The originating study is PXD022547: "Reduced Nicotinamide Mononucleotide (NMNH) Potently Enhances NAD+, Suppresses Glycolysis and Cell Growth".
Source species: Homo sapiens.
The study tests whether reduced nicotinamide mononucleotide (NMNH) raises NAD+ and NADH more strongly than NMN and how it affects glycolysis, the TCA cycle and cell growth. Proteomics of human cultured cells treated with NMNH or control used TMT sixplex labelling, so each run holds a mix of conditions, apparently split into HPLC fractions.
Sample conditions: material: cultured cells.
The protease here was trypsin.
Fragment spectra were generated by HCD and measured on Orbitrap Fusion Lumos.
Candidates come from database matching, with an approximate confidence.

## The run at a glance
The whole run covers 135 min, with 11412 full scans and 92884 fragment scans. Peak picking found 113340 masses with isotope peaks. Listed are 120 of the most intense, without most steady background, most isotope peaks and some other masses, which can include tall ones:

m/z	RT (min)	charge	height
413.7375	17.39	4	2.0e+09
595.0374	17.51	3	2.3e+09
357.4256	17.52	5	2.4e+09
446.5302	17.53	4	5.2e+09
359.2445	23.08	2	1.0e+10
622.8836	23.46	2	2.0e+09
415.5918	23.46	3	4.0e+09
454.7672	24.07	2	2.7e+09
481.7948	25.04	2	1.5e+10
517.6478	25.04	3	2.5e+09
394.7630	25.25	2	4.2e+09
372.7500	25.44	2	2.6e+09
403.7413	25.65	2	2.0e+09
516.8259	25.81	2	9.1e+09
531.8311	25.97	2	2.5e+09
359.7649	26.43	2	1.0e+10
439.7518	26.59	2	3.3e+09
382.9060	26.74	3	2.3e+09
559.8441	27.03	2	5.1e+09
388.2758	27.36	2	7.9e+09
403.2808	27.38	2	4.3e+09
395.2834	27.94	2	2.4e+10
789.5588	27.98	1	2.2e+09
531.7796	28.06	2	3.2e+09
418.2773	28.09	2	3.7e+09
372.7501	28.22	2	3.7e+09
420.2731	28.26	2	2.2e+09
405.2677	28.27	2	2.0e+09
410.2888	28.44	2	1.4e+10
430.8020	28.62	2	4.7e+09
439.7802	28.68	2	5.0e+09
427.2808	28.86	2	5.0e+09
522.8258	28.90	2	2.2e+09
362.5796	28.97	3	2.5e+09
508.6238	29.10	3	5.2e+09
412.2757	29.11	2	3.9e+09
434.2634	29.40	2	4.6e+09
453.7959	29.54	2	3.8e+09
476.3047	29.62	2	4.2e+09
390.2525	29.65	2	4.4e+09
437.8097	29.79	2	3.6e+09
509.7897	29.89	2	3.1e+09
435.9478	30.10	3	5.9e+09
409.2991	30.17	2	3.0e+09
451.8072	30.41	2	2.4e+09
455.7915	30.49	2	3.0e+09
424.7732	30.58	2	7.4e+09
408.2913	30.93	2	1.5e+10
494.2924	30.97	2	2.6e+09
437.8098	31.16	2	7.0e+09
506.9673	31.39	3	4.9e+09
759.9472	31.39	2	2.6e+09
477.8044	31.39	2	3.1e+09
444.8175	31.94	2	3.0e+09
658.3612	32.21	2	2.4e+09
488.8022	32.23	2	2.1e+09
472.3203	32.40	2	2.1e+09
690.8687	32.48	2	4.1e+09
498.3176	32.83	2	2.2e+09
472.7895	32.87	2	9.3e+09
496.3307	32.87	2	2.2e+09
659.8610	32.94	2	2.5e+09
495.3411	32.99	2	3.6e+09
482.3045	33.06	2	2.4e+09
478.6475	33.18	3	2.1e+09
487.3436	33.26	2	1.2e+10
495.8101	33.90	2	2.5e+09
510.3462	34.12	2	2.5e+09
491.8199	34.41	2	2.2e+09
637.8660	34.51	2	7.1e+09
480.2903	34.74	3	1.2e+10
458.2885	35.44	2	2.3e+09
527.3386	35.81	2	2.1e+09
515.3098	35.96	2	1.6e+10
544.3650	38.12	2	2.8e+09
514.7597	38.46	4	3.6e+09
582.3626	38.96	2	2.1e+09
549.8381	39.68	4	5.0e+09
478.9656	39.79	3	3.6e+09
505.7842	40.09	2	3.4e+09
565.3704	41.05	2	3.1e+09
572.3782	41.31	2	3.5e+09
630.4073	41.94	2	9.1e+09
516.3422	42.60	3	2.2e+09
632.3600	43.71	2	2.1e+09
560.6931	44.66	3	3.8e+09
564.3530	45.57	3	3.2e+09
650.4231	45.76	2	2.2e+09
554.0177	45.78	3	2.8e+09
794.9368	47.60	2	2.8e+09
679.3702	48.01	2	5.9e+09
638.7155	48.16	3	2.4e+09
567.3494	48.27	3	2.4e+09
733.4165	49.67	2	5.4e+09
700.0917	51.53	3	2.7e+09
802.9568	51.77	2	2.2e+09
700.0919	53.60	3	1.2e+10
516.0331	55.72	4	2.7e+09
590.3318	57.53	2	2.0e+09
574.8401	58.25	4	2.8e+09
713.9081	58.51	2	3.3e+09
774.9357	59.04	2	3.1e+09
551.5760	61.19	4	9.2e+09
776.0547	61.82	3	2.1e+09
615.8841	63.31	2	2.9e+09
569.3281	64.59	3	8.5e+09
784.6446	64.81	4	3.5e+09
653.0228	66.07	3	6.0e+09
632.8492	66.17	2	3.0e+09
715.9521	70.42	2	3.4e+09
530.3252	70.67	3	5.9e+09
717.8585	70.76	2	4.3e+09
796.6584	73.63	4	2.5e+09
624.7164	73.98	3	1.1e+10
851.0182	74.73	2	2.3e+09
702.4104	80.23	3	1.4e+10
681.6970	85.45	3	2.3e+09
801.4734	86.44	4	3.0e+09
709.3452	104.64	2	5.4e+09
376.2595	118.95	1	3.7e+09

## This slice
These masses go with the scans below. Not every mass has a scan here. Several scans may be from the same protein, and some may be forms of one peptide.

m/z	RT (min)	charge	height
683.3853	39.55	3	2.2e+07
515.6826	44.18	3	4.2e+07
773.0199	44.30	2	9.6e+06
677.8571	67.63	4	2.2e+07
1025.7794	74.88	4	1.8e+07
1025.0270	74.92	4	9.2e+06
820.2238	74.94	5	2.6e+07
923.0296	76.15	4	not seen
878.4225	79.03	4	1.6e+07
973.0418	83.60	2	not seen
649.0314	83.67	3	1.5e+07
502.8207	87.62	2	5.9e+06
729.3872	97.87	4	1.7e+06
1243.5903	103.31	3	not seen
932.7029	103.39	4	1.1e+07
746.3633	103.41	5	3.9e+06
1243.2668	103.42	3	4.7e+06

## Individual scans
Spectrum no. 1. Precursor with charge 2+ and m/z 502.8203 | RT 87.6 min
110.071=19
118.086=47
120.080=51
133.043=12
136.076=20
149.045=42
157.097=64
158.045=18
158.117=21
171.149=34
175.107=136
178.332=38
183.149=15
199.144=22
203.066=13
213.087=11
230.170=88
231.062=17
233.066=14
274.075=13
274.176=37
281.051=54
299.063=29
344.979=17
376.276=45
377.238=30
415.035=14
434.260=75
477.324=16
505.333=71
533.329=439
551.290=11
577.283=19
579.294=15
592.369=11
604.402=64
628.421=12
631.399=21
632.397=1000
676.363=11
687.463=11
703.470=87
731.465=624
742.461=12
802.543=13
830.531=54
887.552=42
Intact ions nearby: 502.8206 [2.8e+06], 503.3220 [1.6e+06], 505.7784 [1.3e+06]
Fragment ions:
mz,ion
118.086,y1
120.080,F immonium
157.097,y2-18
171.149,internal VV-28
175.107,y2
199.144,internal VV
230.170,intact tag
274.176,y3
377.238,b1
434.260,b2
505.333,a3
533.329,b3
604.402,a4
632.397,b4
703.470,a5
731.465,b5
802.543,a6
830.531,b6
887.552,b7
Assignment: [+229.1629]-FGVVVVGV
Match probability: 99%
Other candidates: none found

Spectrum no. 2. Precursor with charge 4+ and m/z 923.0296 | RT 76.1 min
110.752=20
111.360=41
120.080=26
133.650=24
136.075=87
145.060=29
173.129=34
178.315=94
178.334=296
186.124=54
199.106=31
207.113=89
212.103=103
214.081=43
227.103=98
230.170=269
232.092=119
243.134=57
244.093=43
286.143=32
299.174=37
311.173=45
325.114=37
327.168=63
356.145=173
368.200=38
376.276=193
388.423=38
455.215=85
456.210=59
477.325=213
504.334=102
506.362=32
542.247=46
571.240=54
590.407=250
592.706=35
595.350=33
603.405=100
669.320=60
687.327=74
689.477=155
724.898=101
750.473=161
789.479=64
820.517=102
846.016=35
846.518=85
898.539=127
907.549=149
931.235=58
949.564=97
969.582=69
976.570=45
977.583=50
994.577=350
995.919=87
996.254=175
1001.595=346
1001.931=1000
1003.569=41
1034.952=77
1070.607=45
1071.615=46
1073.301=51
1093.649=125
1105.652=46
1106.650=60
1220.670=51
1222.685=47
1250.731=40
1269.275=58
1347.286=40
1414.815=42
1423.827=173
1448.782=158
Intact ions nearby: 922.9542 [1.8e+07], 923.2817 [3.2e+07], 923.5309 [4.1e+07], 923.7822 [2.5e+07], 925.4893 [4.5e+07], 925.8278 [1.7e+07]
Fragment ions:
mz,ion
120.080,F immonium
145.060,b2
214.081,b3-18
230.170,intact tag
232.092,b3
311.173,internal NVP
327.168,b4-18
376.276,y1
456.210,b5-18
504.334,y2
571.240,b6-17
603.405,y3
669.320,b7-18
687.327,b7
750.473,y4
789.479,y9(2+)
846.016,y10(2+)
846.518,y5-17
931.235,y18(3+)
977.583,y6
1001.595,y20(3+)
1001.931,y20(3+) isotope
1105.652,y7
1106.650,y7 isotope
1220.670,y8
Assignment: SGSLENVPNVGVNK[+229.1629]NIFLK[+229.1629]DQNIFVQK[+229.1629]
Match probability: 99%
Other candidates: none found

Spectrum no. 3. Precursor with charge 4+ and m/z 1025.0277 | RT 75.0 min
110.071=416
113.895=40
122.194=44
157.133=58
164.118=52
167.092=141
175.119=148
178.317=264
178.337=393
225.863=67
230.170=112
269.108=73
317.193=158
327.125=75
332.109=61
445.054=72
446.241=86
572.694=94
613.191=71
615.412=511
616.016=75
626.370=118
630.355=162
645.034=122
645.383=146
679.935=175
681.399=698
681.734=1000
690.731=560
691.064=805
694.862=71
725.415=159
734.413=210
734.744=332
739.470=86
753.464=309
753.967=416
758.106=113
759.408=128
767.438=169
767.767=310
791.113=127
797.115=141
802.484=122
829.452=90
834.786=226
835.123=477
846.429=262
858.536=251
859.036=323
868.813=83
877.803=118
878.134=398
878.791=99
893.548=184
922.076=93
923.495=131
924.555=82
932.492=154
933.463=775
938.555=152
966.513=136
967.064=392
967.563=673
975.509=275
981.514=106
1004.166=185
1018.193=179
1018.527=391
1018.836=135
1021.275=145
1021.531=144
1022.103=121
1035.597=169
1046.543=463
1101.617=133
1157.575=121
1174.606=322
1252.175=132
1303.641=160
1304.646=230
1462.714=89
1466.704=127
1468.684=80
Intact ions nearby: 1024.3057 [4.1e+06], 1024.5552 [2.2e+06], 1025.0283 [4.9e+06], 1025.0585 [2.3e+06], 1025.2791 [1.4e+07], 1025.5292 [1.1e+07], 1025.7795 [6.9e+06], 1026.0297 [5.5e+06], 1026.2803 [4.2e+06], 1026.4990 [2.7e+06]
Fragment ions:
mz,ion
110.071,H immonium
175.119,y1
230.170,intact tag
317.193,y3
332.109,internal SDE
446.241,y4
572.694,b9(3+)
615.412,b5(2+)
630.355,y6
645.034,b11(3+)
679.935,b6(2+)
690.731,b12(3+)
691.064,b12(3+) isotope
734.413,b13(3+)
734.744,b13(3+) isotope
753.464,b7(2+)
753.967,b7(2+) isotope
759.408,y7
767.438,b14(3+)
767.767,b14(3+) isotope
834.786,b16(3+)
835.123,b16(3+) isotope
846.429,y8
858.536,b9(2+)
859.036,b9(2+) isotope
877.803,b17(3+)
933.463,y9
938.555,b10(2+)
967.064,b11(2+)
967.563,b11(2+) isotope
1035.597,b12(2+)
1046.543,y10
1157.575,y11-17
1174.606,y11
1303.641,y12
1304.646,y12 isotope
1466.704,y13
Assignment: [+229.1629]-K[+229.1629]AK[+229.1629]VDEFPLC[+57.0215]GHMVSDEYEQLSSEALEAAR
Match probability: 99%
Other candidates: none found

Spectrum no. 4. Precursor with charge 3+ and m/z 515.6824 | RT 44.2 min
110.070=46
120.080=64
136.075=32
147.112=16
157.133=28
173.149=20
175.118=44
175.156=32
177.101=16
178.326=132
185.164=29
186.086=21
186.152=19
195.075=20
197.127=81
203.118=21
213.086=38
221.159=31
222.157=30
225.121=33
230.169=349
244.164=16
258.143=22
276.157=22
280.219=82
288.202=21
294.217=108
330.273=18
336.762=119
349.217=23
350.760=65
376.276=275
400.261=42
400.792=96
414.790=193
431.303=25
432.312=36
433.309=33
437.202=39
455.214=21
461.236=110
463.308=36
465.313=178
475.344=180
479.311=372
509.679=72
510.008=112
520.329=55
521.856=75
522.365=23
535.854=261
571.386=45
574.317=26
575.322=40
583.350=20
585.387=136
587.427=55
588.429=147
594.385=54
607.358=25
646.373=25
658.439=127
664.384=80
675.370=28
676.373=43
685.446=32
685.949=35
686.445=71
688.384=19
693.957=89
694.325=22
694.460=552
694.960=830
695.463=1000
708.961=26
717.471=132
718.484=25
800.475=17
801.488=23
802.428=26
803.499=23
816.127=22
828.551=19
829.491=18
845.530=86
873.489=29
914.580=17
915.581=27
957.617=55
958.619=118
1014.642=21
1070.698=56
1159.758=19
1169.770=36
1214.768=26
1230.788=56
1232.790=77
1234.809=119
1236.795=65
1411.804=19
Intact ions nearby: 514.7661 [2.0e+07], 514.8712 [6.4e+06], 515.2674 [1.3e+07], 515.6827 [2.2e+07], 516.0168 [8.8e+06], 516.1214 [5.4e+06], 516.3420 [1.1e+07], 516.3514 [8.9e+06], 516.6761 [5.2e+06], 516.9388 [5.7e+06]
Fragment ions:
mz,ion
230.169,intact tag
294.217,b1(2+)
350.760,b2(2+)
376.276,y1
414.790,b3(2+)
475.344,y2
479.311,b4(2+)
509.679,p-18(3+)
510.008,p-17(3+)
535.854,b5(2+)
585.387,b6(2+)
587.427,b1
588.429,y3
717.471,y4
845.530,y5
957.617,b4
958.619,y6
1070.698,b5
1169.770,b6
Assignment: [+229.1629]-K[+229.1629]LQELVK[+229.1629]
Match probability: 99%
Other candidates: none found

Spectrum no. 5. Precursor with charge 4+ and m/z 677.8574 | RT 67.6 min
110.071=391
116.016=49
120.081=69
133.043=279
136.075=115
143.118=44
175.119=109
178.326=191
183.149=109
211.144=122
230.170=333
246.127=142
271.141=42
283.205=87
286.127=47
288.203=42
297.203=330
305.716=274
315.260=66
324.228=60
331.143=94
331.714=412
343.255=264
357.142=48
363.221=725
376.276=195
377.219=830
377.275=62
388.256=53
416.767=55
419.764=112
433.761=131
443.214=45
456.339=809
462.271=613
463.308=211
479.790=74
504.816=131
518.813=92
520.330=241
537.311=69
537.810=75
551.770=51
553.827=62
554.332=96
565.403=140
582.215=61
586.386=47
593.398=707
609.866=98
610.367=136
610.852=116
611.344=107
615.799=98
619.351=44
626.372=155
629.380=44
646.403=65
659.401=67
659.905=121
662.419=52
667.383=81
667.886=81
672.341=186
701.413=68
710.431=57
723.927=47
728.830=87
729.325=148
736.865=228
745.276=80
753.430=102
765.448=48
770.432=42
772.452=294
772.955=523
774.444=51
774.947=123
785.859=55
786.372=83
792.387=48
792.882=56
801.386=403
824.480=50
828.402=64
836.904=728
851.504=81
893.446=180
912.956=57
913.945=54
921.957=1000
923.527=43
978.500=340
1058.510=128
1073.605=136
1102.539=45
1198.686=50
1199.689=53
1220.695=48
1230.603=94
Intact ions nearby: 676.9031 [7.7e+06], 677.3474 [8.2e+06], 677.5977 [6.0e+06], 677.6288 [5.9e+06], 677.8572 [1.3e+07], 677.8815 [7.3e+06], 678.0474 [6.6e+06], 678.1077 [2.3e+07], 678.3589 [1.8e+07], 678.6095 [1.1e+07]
Fragment ions:
mz,ion
110.071,H immonium
133.043,C(cam) immonium
136.075,Y immonium
175.119,y1
230.170,intact tag
297.203,b3(2+)
315.260,a1
331.143,internal C[+57.0215]LG
343.255,b1
377.219,b4(2+)
433.761,b5(2+)
443.214,internal LAEE
456.339,b2
462.271,b6(2+)
518.813,b7(2+)
551.770,y6(2+)
554.332,b8(2+)
565.403,a3
582.215,y4
593.398,b3
615.799,y7(2+)
672.341,y8(2+)
736.865,y9(2+)
745.276,y5
753.430,b4
792.387,y10-18(2+)
792.882,y10-18(2+) isotope
801.386,y10(2+)
836.904,y11(2+)
893.446,y12(2+)
912.956,y13-18(2+)
921.957,y13(2+)
923.527,b6
978.500,y14(2+)
1058.510,y15(2+)
1102.539,y6
1230.603,y7
Assignment: [+229.1629]-ILHC[+57.0215]LGLAEEIQK[+229.1629]YC[+57.0215]C[+57.0215]SR
Match probability: 99%
Other candidates: none found

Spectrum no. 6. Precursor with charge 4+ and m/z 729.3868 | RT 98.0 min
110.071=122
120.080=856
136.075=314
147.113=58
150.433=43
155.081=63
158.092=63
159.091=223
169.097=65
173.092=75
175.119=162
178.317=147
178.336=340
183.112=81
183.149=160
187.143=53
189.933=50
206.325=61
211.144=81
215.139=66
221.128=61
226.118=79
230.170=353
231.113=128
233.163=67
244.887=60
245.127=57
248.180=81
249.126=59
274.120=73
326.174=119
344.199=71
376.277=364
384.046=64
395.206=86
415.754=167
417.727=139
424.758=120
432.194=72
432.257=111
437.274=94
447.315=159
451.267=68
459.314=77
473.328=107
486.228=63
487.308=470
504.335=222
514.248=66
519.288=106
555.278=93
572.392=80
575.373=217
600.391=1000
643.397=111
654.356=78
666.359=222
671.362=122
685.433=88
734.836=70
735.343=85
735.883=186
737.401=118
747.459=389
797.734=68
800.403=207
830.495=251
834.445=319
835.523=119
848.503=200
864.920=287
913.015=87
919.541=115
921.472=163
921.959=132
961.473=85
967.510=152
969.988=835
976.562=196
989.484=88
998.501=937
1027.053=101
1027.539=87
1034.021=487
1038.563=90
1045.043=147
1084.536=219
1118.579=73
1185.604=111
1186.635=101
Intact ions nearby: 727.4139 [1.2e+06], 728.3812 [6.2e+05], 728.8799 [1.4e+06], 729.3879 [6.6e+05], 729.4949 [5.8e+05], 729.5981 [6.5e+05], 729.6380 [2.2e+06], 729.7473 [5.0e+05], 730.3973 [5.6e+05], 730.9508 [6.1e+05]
Fragment ions:
mz,ion
120.080,F immonium
155.081,internal GP
158.092,y1-17
169.097,internal PA
173.092,internal TA
175.119,y1
183.149,internal PL-28
211.144,internal PL
221.128,internal FT-28
226.118,internal AGP
230.170,intact tag
231.113,internal FT-18
245.127,y2-17
249.126,internal FT
417.727,y8(2+)
432.257,y4
459.314,a3
487.308,b3
519.288,y5
600.391,b4
666.359,y6
671.362,y12(2+)
735.883,y13(2+)
737.401,y7
747.459,b5
800.403,y14(2+)
830.495,b6-18
834.445,y8
848.503,b6
864.920,y15(2+)
919.541,b7
921.472,y16(2+)
961.473,y17-17(2+)
967.510,b16(2+)
969.988,y17(2+)
976.562,b8
989.484,y18-18(2+)
998.501,y18(2+)
1034.021,y19(2+)
1084.536,y20(2+)
1185.604,y11
Assignment: [+229.1629]-GSLLFTAGPLEEERFGFPAFSGISR
Match probability: 99%
Other candidates: none found

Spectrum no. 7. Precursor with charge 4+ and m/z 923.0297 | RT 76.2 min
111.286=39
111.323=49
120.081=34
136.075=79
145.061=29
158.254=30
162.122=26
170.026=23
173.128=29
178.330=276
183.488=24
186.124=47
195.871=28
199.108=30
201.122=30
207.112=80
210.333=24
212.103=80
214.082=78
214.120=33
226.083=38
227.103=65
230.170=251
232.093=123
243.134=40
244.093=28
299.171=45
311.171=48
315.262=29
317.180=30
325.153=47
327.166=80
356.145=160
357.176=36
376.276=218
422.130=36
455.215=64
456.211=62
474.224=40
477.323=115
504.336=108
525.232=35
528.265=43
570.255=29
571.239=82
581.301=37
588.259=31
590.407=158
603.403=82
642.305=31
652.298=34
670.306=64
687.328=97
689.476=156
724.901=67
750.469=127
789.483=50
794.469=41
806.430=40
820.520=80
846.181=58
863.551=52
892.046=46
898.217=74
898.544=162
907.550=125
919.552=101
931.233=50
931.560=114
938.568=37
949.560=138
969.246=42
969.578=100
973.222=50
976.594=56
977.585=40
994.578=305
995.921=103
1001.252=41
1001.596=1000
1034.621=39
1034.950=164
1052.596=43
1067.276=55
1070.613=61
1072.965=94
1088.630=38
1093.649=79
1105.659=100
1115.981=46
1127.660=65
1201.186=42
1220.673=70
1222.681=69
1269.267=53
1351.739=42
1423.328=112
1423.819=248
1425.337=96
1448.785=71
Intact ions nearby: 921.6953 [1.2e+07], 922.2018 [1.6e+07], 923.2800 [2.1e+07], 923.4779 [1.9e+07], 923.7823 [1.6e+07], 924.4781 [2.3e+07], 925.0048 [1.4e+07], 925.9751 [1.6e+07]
Same precursor as scan 2 and at about the same time. Shared peaks include that scan's y2, y3, y4, y7, y8, y9(2+), y18(3+) and y20(3+).
Fragment ions:
mz,ion
120.081,F immonium
145.061,b2
214.082,b3-18
230.170,intact tag
232.093,b3
311.171,internal NVP
327.166,b4-18
357.176,internal LEN
376.276,y1
456.211,b5-18
474.224,b5
504.336,y2
570.255,b6-18
571.239,b6-17
581.301,internal PNVGVN
588.259,b6
603.403,y3
670.306,b7-17
687.328,b7
750.469,y4
789.483,y9(2+)
846.181,y15(3+)
863.551,y5
898.217,y17(3+)
898.544,y17(3+) isotope
919.552,y11(2+)
931.233,y18(3+)
931.560,y18(3+) isotope
969.246,y19(3+)
969.578,y19(3+) isotope
1001.596,y20(3+)
1034.621,y21(3+)
1088.630,y7-17
1105.659,y7
1220.673,y8
Assignment: SGSLENVPNVGVNK[+229.1629]NIFLK[+229.1629]DQNIFVQK[+229.1629]
Match probability: 99%
Other candidates: none found

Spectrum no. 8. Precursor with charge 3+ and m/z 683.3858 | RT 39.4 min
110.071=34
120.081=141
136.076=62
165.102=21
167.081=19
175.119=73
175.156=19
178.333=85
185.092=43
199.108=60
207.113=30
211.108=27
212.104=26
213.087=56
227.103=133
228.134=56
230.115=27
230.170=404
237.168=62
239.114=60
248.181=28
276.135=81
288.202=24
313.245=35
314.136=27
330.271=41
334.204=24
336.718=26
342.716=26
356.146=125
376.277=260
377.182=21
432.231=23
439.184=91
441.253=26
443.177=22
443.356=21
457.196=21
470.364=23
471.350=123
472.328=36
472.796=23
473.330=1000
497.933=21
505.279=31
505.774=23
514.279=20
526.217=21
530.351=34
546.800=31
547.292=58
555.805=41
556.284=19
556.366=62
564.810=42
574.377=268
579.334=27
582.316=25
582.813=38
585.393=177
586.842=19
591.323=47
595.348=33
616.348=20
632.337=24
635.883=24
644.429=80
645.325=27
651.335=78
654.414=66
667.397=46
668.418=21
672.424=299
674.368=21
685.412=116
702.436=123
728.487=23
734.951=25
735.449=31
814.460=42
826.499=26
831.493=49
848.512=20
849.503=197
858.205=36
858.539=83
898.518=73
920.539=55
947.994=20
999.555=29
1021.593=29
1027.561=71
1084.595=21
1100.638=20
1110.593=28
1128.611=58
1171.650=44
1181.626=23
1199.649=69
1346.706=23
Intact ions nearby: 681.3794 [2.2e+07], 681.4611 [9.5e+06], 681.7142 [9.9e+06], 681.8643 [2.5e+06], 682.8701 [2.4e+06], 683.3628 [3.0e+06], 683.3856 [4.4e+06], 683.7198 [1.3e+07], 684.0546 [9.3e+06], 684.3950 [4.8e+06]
Fragment ions:
mz,ion
120.081,F immonium
167.081,internal SP-18
185.092,internal SP
199.108,internal TP
212.104,internal QT-18
227.103,internal PE
228.134,internal LN
230.115,internal QT
230.170,intact tag
237.168,y2(2+)
276.135,internal FQ
314.136,internal SPE
330.271,a1
336.718,b4(2+)
342.716,y4-18(2+)
356.146,internal PEE
376.277,y1
377.182,internal FQT
441.253,b6-17(2+)
443.177,internal SPEE
443.356,a2
457.196,internal PEET
471.350,b2
473.330,y2
505.279,b7-18(2+)
505.774,b7-17(2+)
514.279,b7(2+)
555.805,b8-18(2+)
556.366,y3-18
564.810,b8(2+)
574.377,y3
585.393,b3
591.323,b9-18(2+)
644.429,a4
654.414,b4-18
672.424,b4
685.412,y4-17
702.436,y4
831.493,y5-18
849.503,y5
898.518,b6
920.539,y6
1021.593,y7
1027.561,b7
1110.593,b8-18
1128.611,b8
1171.650,a9
1181.626,b9-18
1199.649,b9
1346.706,b10
Assignment: K[+229.1629]LNSPEETAFQTPK[+229.1629]
Match probability: 99%
Other candidates: none found

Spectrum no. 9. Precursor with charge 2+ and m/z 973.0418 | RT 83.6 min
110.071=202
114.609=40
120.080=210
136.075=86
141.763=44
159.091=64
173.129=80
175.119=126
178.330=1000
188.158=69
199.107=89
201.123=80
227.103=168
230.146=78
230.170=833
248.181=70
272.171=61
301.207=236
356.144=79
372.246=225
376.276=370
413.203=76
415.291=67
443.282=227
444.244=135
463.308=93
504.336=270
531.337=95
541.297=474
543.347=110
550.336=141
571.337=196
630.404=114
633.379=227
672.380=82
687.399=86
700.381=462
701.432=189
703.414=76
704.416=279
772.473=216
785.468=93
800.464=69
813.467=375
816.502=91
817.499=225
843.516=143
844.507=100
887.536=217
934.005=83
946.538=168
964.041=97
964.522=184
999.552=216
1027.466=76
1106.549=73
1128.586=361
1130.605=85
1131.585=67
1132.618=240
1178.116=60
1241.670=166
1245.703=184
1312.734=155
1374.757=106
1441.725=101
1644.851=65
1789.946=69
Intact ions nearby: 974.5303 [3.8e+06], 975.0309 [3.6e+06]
Fragment ions:
mz,ion
159.091,W immonium
230.170,intact tag
301.207,b1
372.246,b2
376.276,y1
415.291,a3
443.282,b3
504.336,y2
543.347,a4
571.337,b4
633.379,y3
700.381,b5
704.416,y4
785.468,a6
800.464,y5-17
813.467,b6
817.499,y5
946.538,y6
964.041,p-18(2+)
964.522,p-17(2+)
999.552,b7
1128.586,b8
1132.618,y7
1241.670,b9
1245.703,y8
1374.757,y9
Assignment: [+229.1629]-AAAQELWELAEQK[+229.1629]
Match probability: 99%
Other candidates: none found

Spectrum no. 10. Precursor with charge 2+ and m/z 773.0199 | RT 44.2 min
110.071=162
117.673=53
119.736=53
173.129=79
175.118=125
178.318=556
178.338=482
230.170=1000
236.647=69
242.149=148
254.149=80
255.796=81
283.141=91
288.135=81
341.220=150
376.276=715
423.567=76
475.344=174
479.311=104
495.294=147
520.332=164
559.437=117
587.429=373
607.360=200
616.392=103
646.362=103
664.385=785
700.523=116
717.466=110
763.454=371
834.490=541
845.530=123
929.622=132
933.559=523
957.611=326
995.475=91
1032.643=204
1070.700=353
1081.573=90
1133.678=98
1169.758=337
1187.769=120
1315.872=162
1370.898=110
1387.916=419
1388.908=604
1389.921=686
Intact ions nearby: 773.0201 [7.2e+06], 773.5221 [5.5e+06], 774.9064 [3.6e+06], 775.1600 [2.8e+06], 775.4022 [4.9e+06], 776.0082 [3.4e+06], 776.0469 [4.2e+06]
The same neutral mass as scan 4, in a different charge state and at about the same time. Recurring here: that scan's b4, b4(2+), b5, b6, y1, y2, y4 and y5.
Fragment ions:
mz,ion
230.170,intact tag
376.276,y1
475.344,y2
479.311,b4(2+)
559.437,a1
587.429,b1
717.466,y4
845.530,y5
929.622,a4
957.611,b4
1070.700,b5
1169.758,b6
Assignment: [+229.1629]-K[+229.1629]LQELVK[+229.1629]
Match probability: 98%
Other candidates: none found

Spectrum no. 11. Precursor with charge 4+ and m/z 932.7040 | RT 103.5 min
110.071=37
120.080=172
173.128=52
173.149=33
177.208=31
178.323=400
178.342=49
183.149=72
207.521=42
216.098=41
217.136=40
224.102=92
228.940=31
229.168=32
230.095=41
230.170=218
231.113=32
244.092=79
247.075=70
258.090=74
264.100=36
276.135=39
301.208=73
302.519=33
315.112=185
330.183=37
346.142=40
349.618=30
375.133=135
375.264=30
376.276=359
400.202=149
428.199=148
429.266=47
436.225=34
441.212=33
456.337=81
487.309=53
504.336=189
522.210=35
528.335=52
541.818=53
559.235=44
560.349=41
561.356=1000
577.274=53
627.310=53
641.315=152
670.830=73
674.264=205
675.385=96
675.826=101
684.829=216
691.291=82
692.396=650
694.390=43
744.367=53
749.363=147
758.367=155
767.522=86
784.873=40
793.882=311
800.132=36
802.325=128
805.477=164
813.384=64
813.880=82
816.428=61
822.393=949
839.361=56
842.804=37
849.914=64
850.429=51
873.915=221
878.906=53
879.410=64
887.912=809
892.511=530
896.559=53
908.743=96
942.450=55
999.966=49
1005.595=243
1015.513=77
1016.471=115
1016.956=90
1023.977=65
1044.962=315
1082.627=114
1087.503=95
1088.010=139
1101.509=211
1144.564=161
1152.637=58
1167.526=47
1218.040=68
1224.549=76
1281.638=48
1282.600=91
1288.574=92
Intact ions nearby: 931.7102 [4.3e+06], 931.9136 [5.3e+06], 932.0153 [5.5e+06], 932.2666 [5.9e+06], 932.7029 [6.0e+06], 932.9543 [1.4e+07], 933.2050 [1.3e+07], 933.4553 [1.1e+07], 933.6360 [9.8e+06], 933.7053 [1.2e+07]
Fragment ions:
mz,ion
110.071,H immonium
120.080,F immonium
216.098,internal DQ-28
230.095,internal PC[+57.0215]-28
230.170,intact tag
244.092,internal DQ
247.075,internal MD
258.090,internal PC[+57.0215]
276.135,internal QF
301.208,b1
315.112,internal PC[+57.0215]G
375.133,internal MDQ
376.276,y1
428.199,internal PC[+57.0215]GI
429.266,b2
487.309,y2-17
504.336,y2
528.335,b3
559.235,internal PC[+57.0215]GIM
561.356,y3
641.315,b9(2+)
674.264,internal PC[+57.0215]GIMD
675.826,b10-18(2+)
684.829,b10(2+)
692.396,y4
749.363,b11-18(2+)
758.367,b11(2+)
784.873,b12-18(2+)
793.882,b12(2+)
805.477,y5
813.384,b13-18(2+)
813.880,b13-17(2+)
816.428,b5
822.393,b13(2+)
878.906,b14-18(2+)
879.410,b14-17(2+)
887.912,b14(2+)
892.511,y6
1005.595,y7
1015.513,b7
1044.962,b17(2+)
1101.509,b18(2+)
1144.564,b8
1224.549,b20(2+)
1281.638,b9
1288.574,b21(2+)
Assignment: [+229.1629]-AQVC[+57.0215]QQAEHSFAGMPC[+57.0215]GIMDQFISLMGQK[+229.1629]
Match probability: 99%
Other candidates: none found

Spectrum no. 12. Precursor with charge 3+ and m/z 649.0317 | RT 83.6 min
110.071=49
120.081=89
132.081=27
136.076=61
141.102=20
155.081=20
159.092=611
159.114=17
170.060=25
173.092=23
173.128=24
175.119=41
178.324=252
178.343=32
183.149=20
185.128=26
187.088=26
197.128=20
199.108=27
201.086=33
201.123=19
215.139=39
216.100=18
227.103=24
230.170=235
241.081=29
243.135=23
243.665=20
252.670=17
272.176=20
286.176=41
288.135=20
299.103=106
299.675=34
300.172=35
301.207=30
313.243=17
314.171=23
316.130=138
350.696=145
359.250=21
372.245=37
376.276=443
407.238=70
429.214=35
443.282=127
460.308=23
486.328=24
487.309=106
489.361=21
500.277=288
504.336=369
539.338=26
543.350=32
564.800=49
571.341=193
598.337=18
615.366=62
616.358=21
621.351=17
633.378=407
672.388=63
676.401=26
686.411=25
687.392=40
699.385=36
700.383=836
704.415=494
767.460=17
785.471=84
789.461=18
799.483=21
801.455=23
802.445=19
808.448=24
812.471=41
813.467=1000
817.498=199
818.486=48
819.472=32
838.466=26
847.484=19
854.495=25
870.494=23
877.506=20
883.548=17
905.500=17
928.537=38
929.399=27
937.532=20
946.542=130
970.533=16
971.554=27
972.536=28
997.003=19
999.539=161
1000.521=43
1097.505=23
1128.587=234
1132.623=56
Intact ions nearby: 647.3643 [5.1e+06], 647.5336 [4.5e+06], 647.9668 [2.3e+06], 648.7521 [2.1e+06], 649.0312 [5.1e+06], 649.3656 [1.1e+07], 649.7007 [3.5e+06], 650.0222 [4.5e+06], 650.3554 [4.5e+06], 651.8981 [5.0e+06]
The same neutral mass as scan 9, in a different charge state and at about the same time. The peaks in common include scan 9's b8, y1, y2, y3, y4, y5, y6 and y7.
Fragment ions:
mz,ion
159.092,W immonium
173.092,internal AE-28
185.128,internal LA
201.086,internal AE
215.139,internal EL-28
230.170,intact tag
243.135,internal EL
252.670,y2(2+)
272.176,internal LW-28
288.135,internal WE-28
300.172,internal LW
301.207,b1
314.171,internal ELA
316.130,internal WE
359.250,y1-17
372.245,b2
376.276,y1
429.214,internal ELW
443.282,b3
487.309,y2-17
504.336,y2
543.350,a4
571.341,b4
615.366,y3-18
633.378,y3
672.388,a5
687.392,y4-17
700.383,b5
704.415,y4
785.471,a6
799.483,y5-18
813.467,b6
817.498,y5
928.537,y6-18
946.542,y6
971.554,a7
999.539,b7
1128.587,b8
1132.623,y7
Assignment: [+229.1629]-AAAQELWELAEQK[+229.1629]
Match probability: 99%
Other candidates: none found

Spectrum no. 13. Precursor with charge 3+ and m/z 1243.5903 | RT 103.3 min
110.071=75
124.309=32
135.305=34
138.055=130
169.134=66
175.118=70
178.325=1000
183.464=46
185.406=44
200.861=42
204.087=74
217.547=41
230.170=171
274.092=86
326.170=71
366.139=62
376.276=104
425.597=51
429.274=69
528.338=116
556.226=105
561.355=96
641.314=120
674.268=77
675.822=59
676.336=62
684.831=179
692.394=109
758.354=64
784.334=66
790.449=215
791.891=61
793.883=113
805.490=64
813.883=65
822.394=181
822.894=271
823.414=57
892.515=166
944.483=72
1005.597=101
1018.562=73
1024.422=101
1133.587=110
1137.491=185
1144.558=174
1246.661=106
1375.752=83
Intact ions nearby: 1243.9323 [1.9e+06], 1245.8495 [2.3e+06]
Against scan 11, the neutral mass is about 0.96 Da heavier. The peaks in common include that scan's b12(2+), b13(2+), y1, y3, y4, y5, y6 and y7.
Fragment ions:
mz,ion
110.071,H immonium
230.170,intact tag
376.276,y1
528.338,b3
561.355,y3
641.314,b9(2+)
674.268,internal PC[+57.0215]GIMD
675.822,b10-18(2+)
684.831,b10(2+)
692.394,y4
758.354,b11(2+)
793.883,b12(2+)
805.490,y5
813.883,b13-17(2+)
822.394,b13(2+)
822.894,b13(2+) isotope
892.515,y6
944.483,b6
1005.597,y7
1144.558,b8
Assignment: [+229.1629]-AQVC[+57.0215]QQAEHSFAGMPC[+57.0215]GIMDQ[+0.9840]FISLMGQK[+229.1629]
Match probability: 55%
Other candidates: [+229.1629]-AQVC[+57.0215]QQAEHSFAGMPC[+57.0215]GIMDQFISLMGQK[+229.1629] selected as M+1 [35%]
Either deamidation, or the instrument picked a heavier isotope.

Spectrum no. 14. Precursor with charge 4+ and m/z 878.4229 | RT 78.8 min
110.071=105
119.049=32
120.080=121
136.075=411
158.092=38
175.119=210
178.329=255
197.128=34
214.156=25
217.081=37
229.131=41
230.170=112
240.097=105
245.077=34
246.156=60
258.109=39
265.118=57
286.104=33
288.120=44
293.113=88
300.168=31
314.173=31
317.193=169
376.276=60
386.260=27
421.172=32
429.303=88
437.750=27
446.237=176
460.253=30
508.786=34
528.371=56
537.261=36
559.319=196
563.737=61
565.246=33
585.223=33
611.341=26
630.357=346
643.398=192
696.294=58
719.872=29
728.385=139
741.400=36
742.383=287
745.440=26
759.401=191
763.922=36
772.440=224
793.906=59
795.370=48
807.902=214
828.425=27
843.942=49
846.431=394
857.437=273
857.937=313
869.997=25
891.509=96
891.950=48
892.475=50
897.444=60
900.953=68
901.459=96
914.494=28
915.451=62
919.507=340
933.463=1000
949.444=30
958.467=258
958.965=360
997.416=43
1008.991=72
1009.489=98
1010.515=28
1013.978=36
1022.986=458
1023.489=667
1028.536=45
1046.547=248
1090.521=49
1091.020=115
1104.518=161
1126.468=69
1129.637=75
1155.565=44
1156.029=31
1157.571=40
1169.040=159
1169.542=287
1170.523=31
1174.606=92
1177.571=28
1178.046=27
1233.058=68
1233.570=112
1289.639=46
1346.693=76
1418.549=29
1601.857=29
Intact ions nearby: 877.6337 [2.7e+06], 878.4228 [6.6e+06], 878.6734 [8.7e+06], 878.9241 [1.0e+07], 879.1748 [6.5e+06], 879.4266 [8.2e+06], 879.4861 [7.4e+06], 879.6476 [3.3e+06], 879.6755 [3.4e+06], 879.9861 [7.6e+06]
Against scan 3, this peptide measures about 586.42 Da lighter. Shared peaks include scan 3's y3, y4, y6, y7, y8, y9, y10 and y11. Moved by the same mass, divided by the ion's charge: that scan's b7(2+) to 460.253 (b6(2+) here), b12(2+) to 742.383 (b11(2+) here).
Fragment ions:
mz,ion
110.071,H immonium
120.080,F immonium
136.075,Y immonium
158.092,y1-17
175.119,y1
217.081,internal SE
229.131,y2-17
230.170,intact tag
240.097,internal EQ-18
245.077,internal DE
246.156,y2
258.109,internal EQ
265.118,internal EY-28
288.120,internal SEA
293.113,internal EY
300.168,y3-17
314.173,internal EAL
317.193,y3
421.172,internal YEQ
429.303,b2
446.237,y4
460.253,b6(2+)
508.786,b7(2+)
528.371,b3
559.319,y5
630.357,y6
643.398,b4
696.294,internal PLC[+57.0215]GHM
742.383,b11(2+)
759.401,y7
772.440,b5
807.902,b12(2+)
828.425,y8-18
846.431,y8
857.437,b13(2+)
857.937,b13(2+) isotope
891.509,a6
891.950,b14-18(2+)
900.953,b14(2+)
901.459,b14(2+) isotope
915.451,y9-18
919.507,b6
933.463,y9
958.467,b15(2+)
958.965,b15(2+) isotope
1013.978,b16-18(2+)
1022.986,b16(2+)
1023.489,b16(2+) isotope
1028.536,y10-18
1046.547,y10
1104.518,b17(2+)
1129.637,b8
1157.571,y11-17
1169.040,b18(2+)
1169.542,b18(2+) isotope
1174.606,y11
1233.058,b19(2+)
1233.570,b19(2+) isotope
1346.693,b10
Assignment: AK[+229.1629]VDEFPLC[+57.0215]GHMVSDEYEQLSSEALEAAR
Match probability: 99%
Other candidates: none found

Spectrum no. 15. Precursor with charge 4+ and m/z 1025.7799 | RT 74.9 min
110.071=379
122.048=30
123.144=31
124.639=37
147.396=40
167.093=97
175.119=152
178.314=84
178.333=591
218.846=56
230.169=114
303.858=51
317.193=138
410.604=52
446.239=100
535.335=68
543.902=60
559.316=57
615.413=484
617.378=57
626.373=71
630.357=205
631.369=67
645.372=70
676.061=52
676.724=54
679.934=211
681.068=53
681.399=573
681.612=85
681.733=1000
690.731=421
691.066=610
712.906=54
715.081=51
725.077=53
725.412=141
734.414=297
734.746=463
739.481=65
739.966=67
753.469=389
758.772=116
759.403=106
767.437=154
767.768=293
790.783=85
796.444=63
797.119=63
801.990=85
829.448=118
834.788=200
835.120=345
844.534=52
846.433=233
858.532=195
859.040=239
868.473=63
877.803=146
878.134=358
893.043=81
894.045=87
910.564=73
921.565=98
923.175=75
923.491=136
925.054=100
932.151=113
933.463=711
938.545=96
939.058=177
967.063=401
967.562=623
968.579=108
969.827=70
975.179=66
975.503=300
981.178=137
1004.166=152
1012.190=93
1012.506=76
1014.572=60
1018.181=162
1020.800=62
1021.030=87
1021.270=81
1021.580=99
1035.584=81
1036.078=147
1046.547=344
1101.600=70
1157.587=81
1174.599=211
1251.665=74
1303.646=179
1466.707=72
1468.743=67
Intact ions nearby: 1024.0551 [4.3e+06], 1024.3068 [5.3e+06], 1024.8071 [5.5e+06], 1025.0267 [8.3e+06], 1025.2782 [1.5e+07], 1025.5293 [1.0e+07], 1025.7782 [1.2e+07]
Fragment ions:
mz,ion
110.071,H immonium
175.119,y1
230.169,intact tag
317.193,y3
410.604,b5(3+)
446.239,y4
559.316,y5
615.413,b5(2+)
630.357,y6
679.934,b6(2+)
690.731,b12(3+)
691.066,b12(3+) isotope
734.414,b13(3+)
734.746,b13(3+) isotope
753.469,b7(2+)
759.403,y7
767.437,b14(3+)
767.768,b14(3+) isotope
796.444,b15(3+)
801.990,b8(2+)
834.788,b16(3+)
835.120,b16(3+) isotope
846.433,y8
858.532,b9(2+)
859.040,b9(2+) isotope
877.803,b17(3+)
878.134,b17(3+) isotope
932.151,b18(3+)
933.463,y9
938.545,b10(2+)
967.063,b11(2+)
967.562,b11(2+) isotope
975.179,b19(3+)
1035.584,b12(2+)
1036.078,b12(2+) isotope
1046.547,y10
1157.587,y11-17
1174.599,y11
1251.665,b16(2+)
1303.646,y12
1466.707,y13
Assignment: [+229.1629]-K[+229.1629]AK[+229.1629]VDEFPLC[+57.0215]GHMVSDEYEQLSSEALEAAR selected as M+3
Match probability: 99%
Other candidates: none found

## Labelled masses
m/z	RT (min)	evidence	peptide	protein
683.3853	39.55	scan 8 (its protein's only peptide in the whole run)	K[+229.1629]LNSPEETAFQTPK[+229.1629]	NDC1 (rests on one peptide)
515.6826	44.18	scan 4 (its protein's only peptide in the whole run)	[+229.1629]-K[+229.1629]LQELVK[+229.1629]	SLAIN2 (rests on one peptide)
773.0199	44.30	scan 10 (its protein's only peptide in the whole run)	[+229.1629]-K[+229.1629]LQELVK[+229.1629]	SLAIN2 (rests on one peptide)
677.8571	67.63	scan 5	[+229.1629]-ILHC[+57.0215]LGLAEEIQK[+229.1629]YC[+57.0215]C[+57.0215]SR	BLVRA
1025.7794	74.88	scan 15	[+229.1629]-K[+229.1629]AK[+229.1629]VDEFPLC[+57.0215]GHMVSDEYEQLSSEALEAAR selected as M+3	RPL10
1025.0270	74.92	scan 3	[+229.1629]-K[+229.1629]AK[+229.1629]VDEFPLC[+57.0215]GHMVSDEYEQLSSEALEAAR	RPL10
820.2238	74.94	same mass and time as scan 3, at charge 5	[+229.1629]-K[+229.1629]AK[+229.1629]VDEFPLC[+57.0215]GHMVSDEYEQLSSEALEAAR	RPL10
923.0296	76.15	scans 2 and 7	SGSLENVPNVGVNK[+229.1629]NIFLK[+229.1629]DQNIFVQK[+229.1629]	BLVRA
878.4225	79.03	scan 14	AK[+229.1629]VDEFPLC[+57.0215]GHMVSDEYEQLSSEALEAAR	RPL10
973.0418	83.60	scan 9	[+229.1629]-AAAQELWELAEQK[+229.1629]	BLVRA
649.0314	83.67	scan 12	[+229.1629]-AAAQELWELAEQK[+229.1629]	BLVRA
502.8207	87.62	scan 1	[+229.1629]-FGVVVVGV	BLVRA
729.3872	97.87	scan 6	[+229.1629]-GSLLFTAGPLEEERFGFPAFSGISR	BLVRA
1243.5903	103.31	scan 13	[+229.1629]-AQVC[+57.0215]QQAEHSFAGMPC[+57.0215]GIMDQ[+0.9840]FISLMGQK[+229.1629] (uncertain)	GALK1
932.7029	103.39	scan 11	[+229.1629]-AQVC[+57.0215]QQAEHSFAGMPC[+57.0215]GIMDQFISLMGQK[+229.1629]	GALK1
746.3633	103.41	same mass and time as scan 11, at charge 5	[+229.1629]-AQVC[+57.0215]QQAEHSFAGMPC[+57.0215]GIMDQFISLMGQK[+229.1629]	GALK1
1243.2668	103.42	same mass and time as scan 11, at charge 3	[+229.1629]-AQVC[+57.0215]QQAEHSFAGMPC[+57.0215]GIMDQFISLMGQK[+229.1629]	GALK1

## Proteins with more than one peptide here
- Scans 1, 2, 5, 6, 7, 9 and 12: 5 peptides of Biliverdin reductase A (BLVRA, P53004). These scans cover residues 9-16, 105-117, 148-172, 235-261 and 278-295 of its 296 residues.
- Scans 3, 14 and 15: 2 peptides of Large ribosomal subunit protein uL16 (RPL10, P27635). These scans cover residues 40-69 of its 214 residues.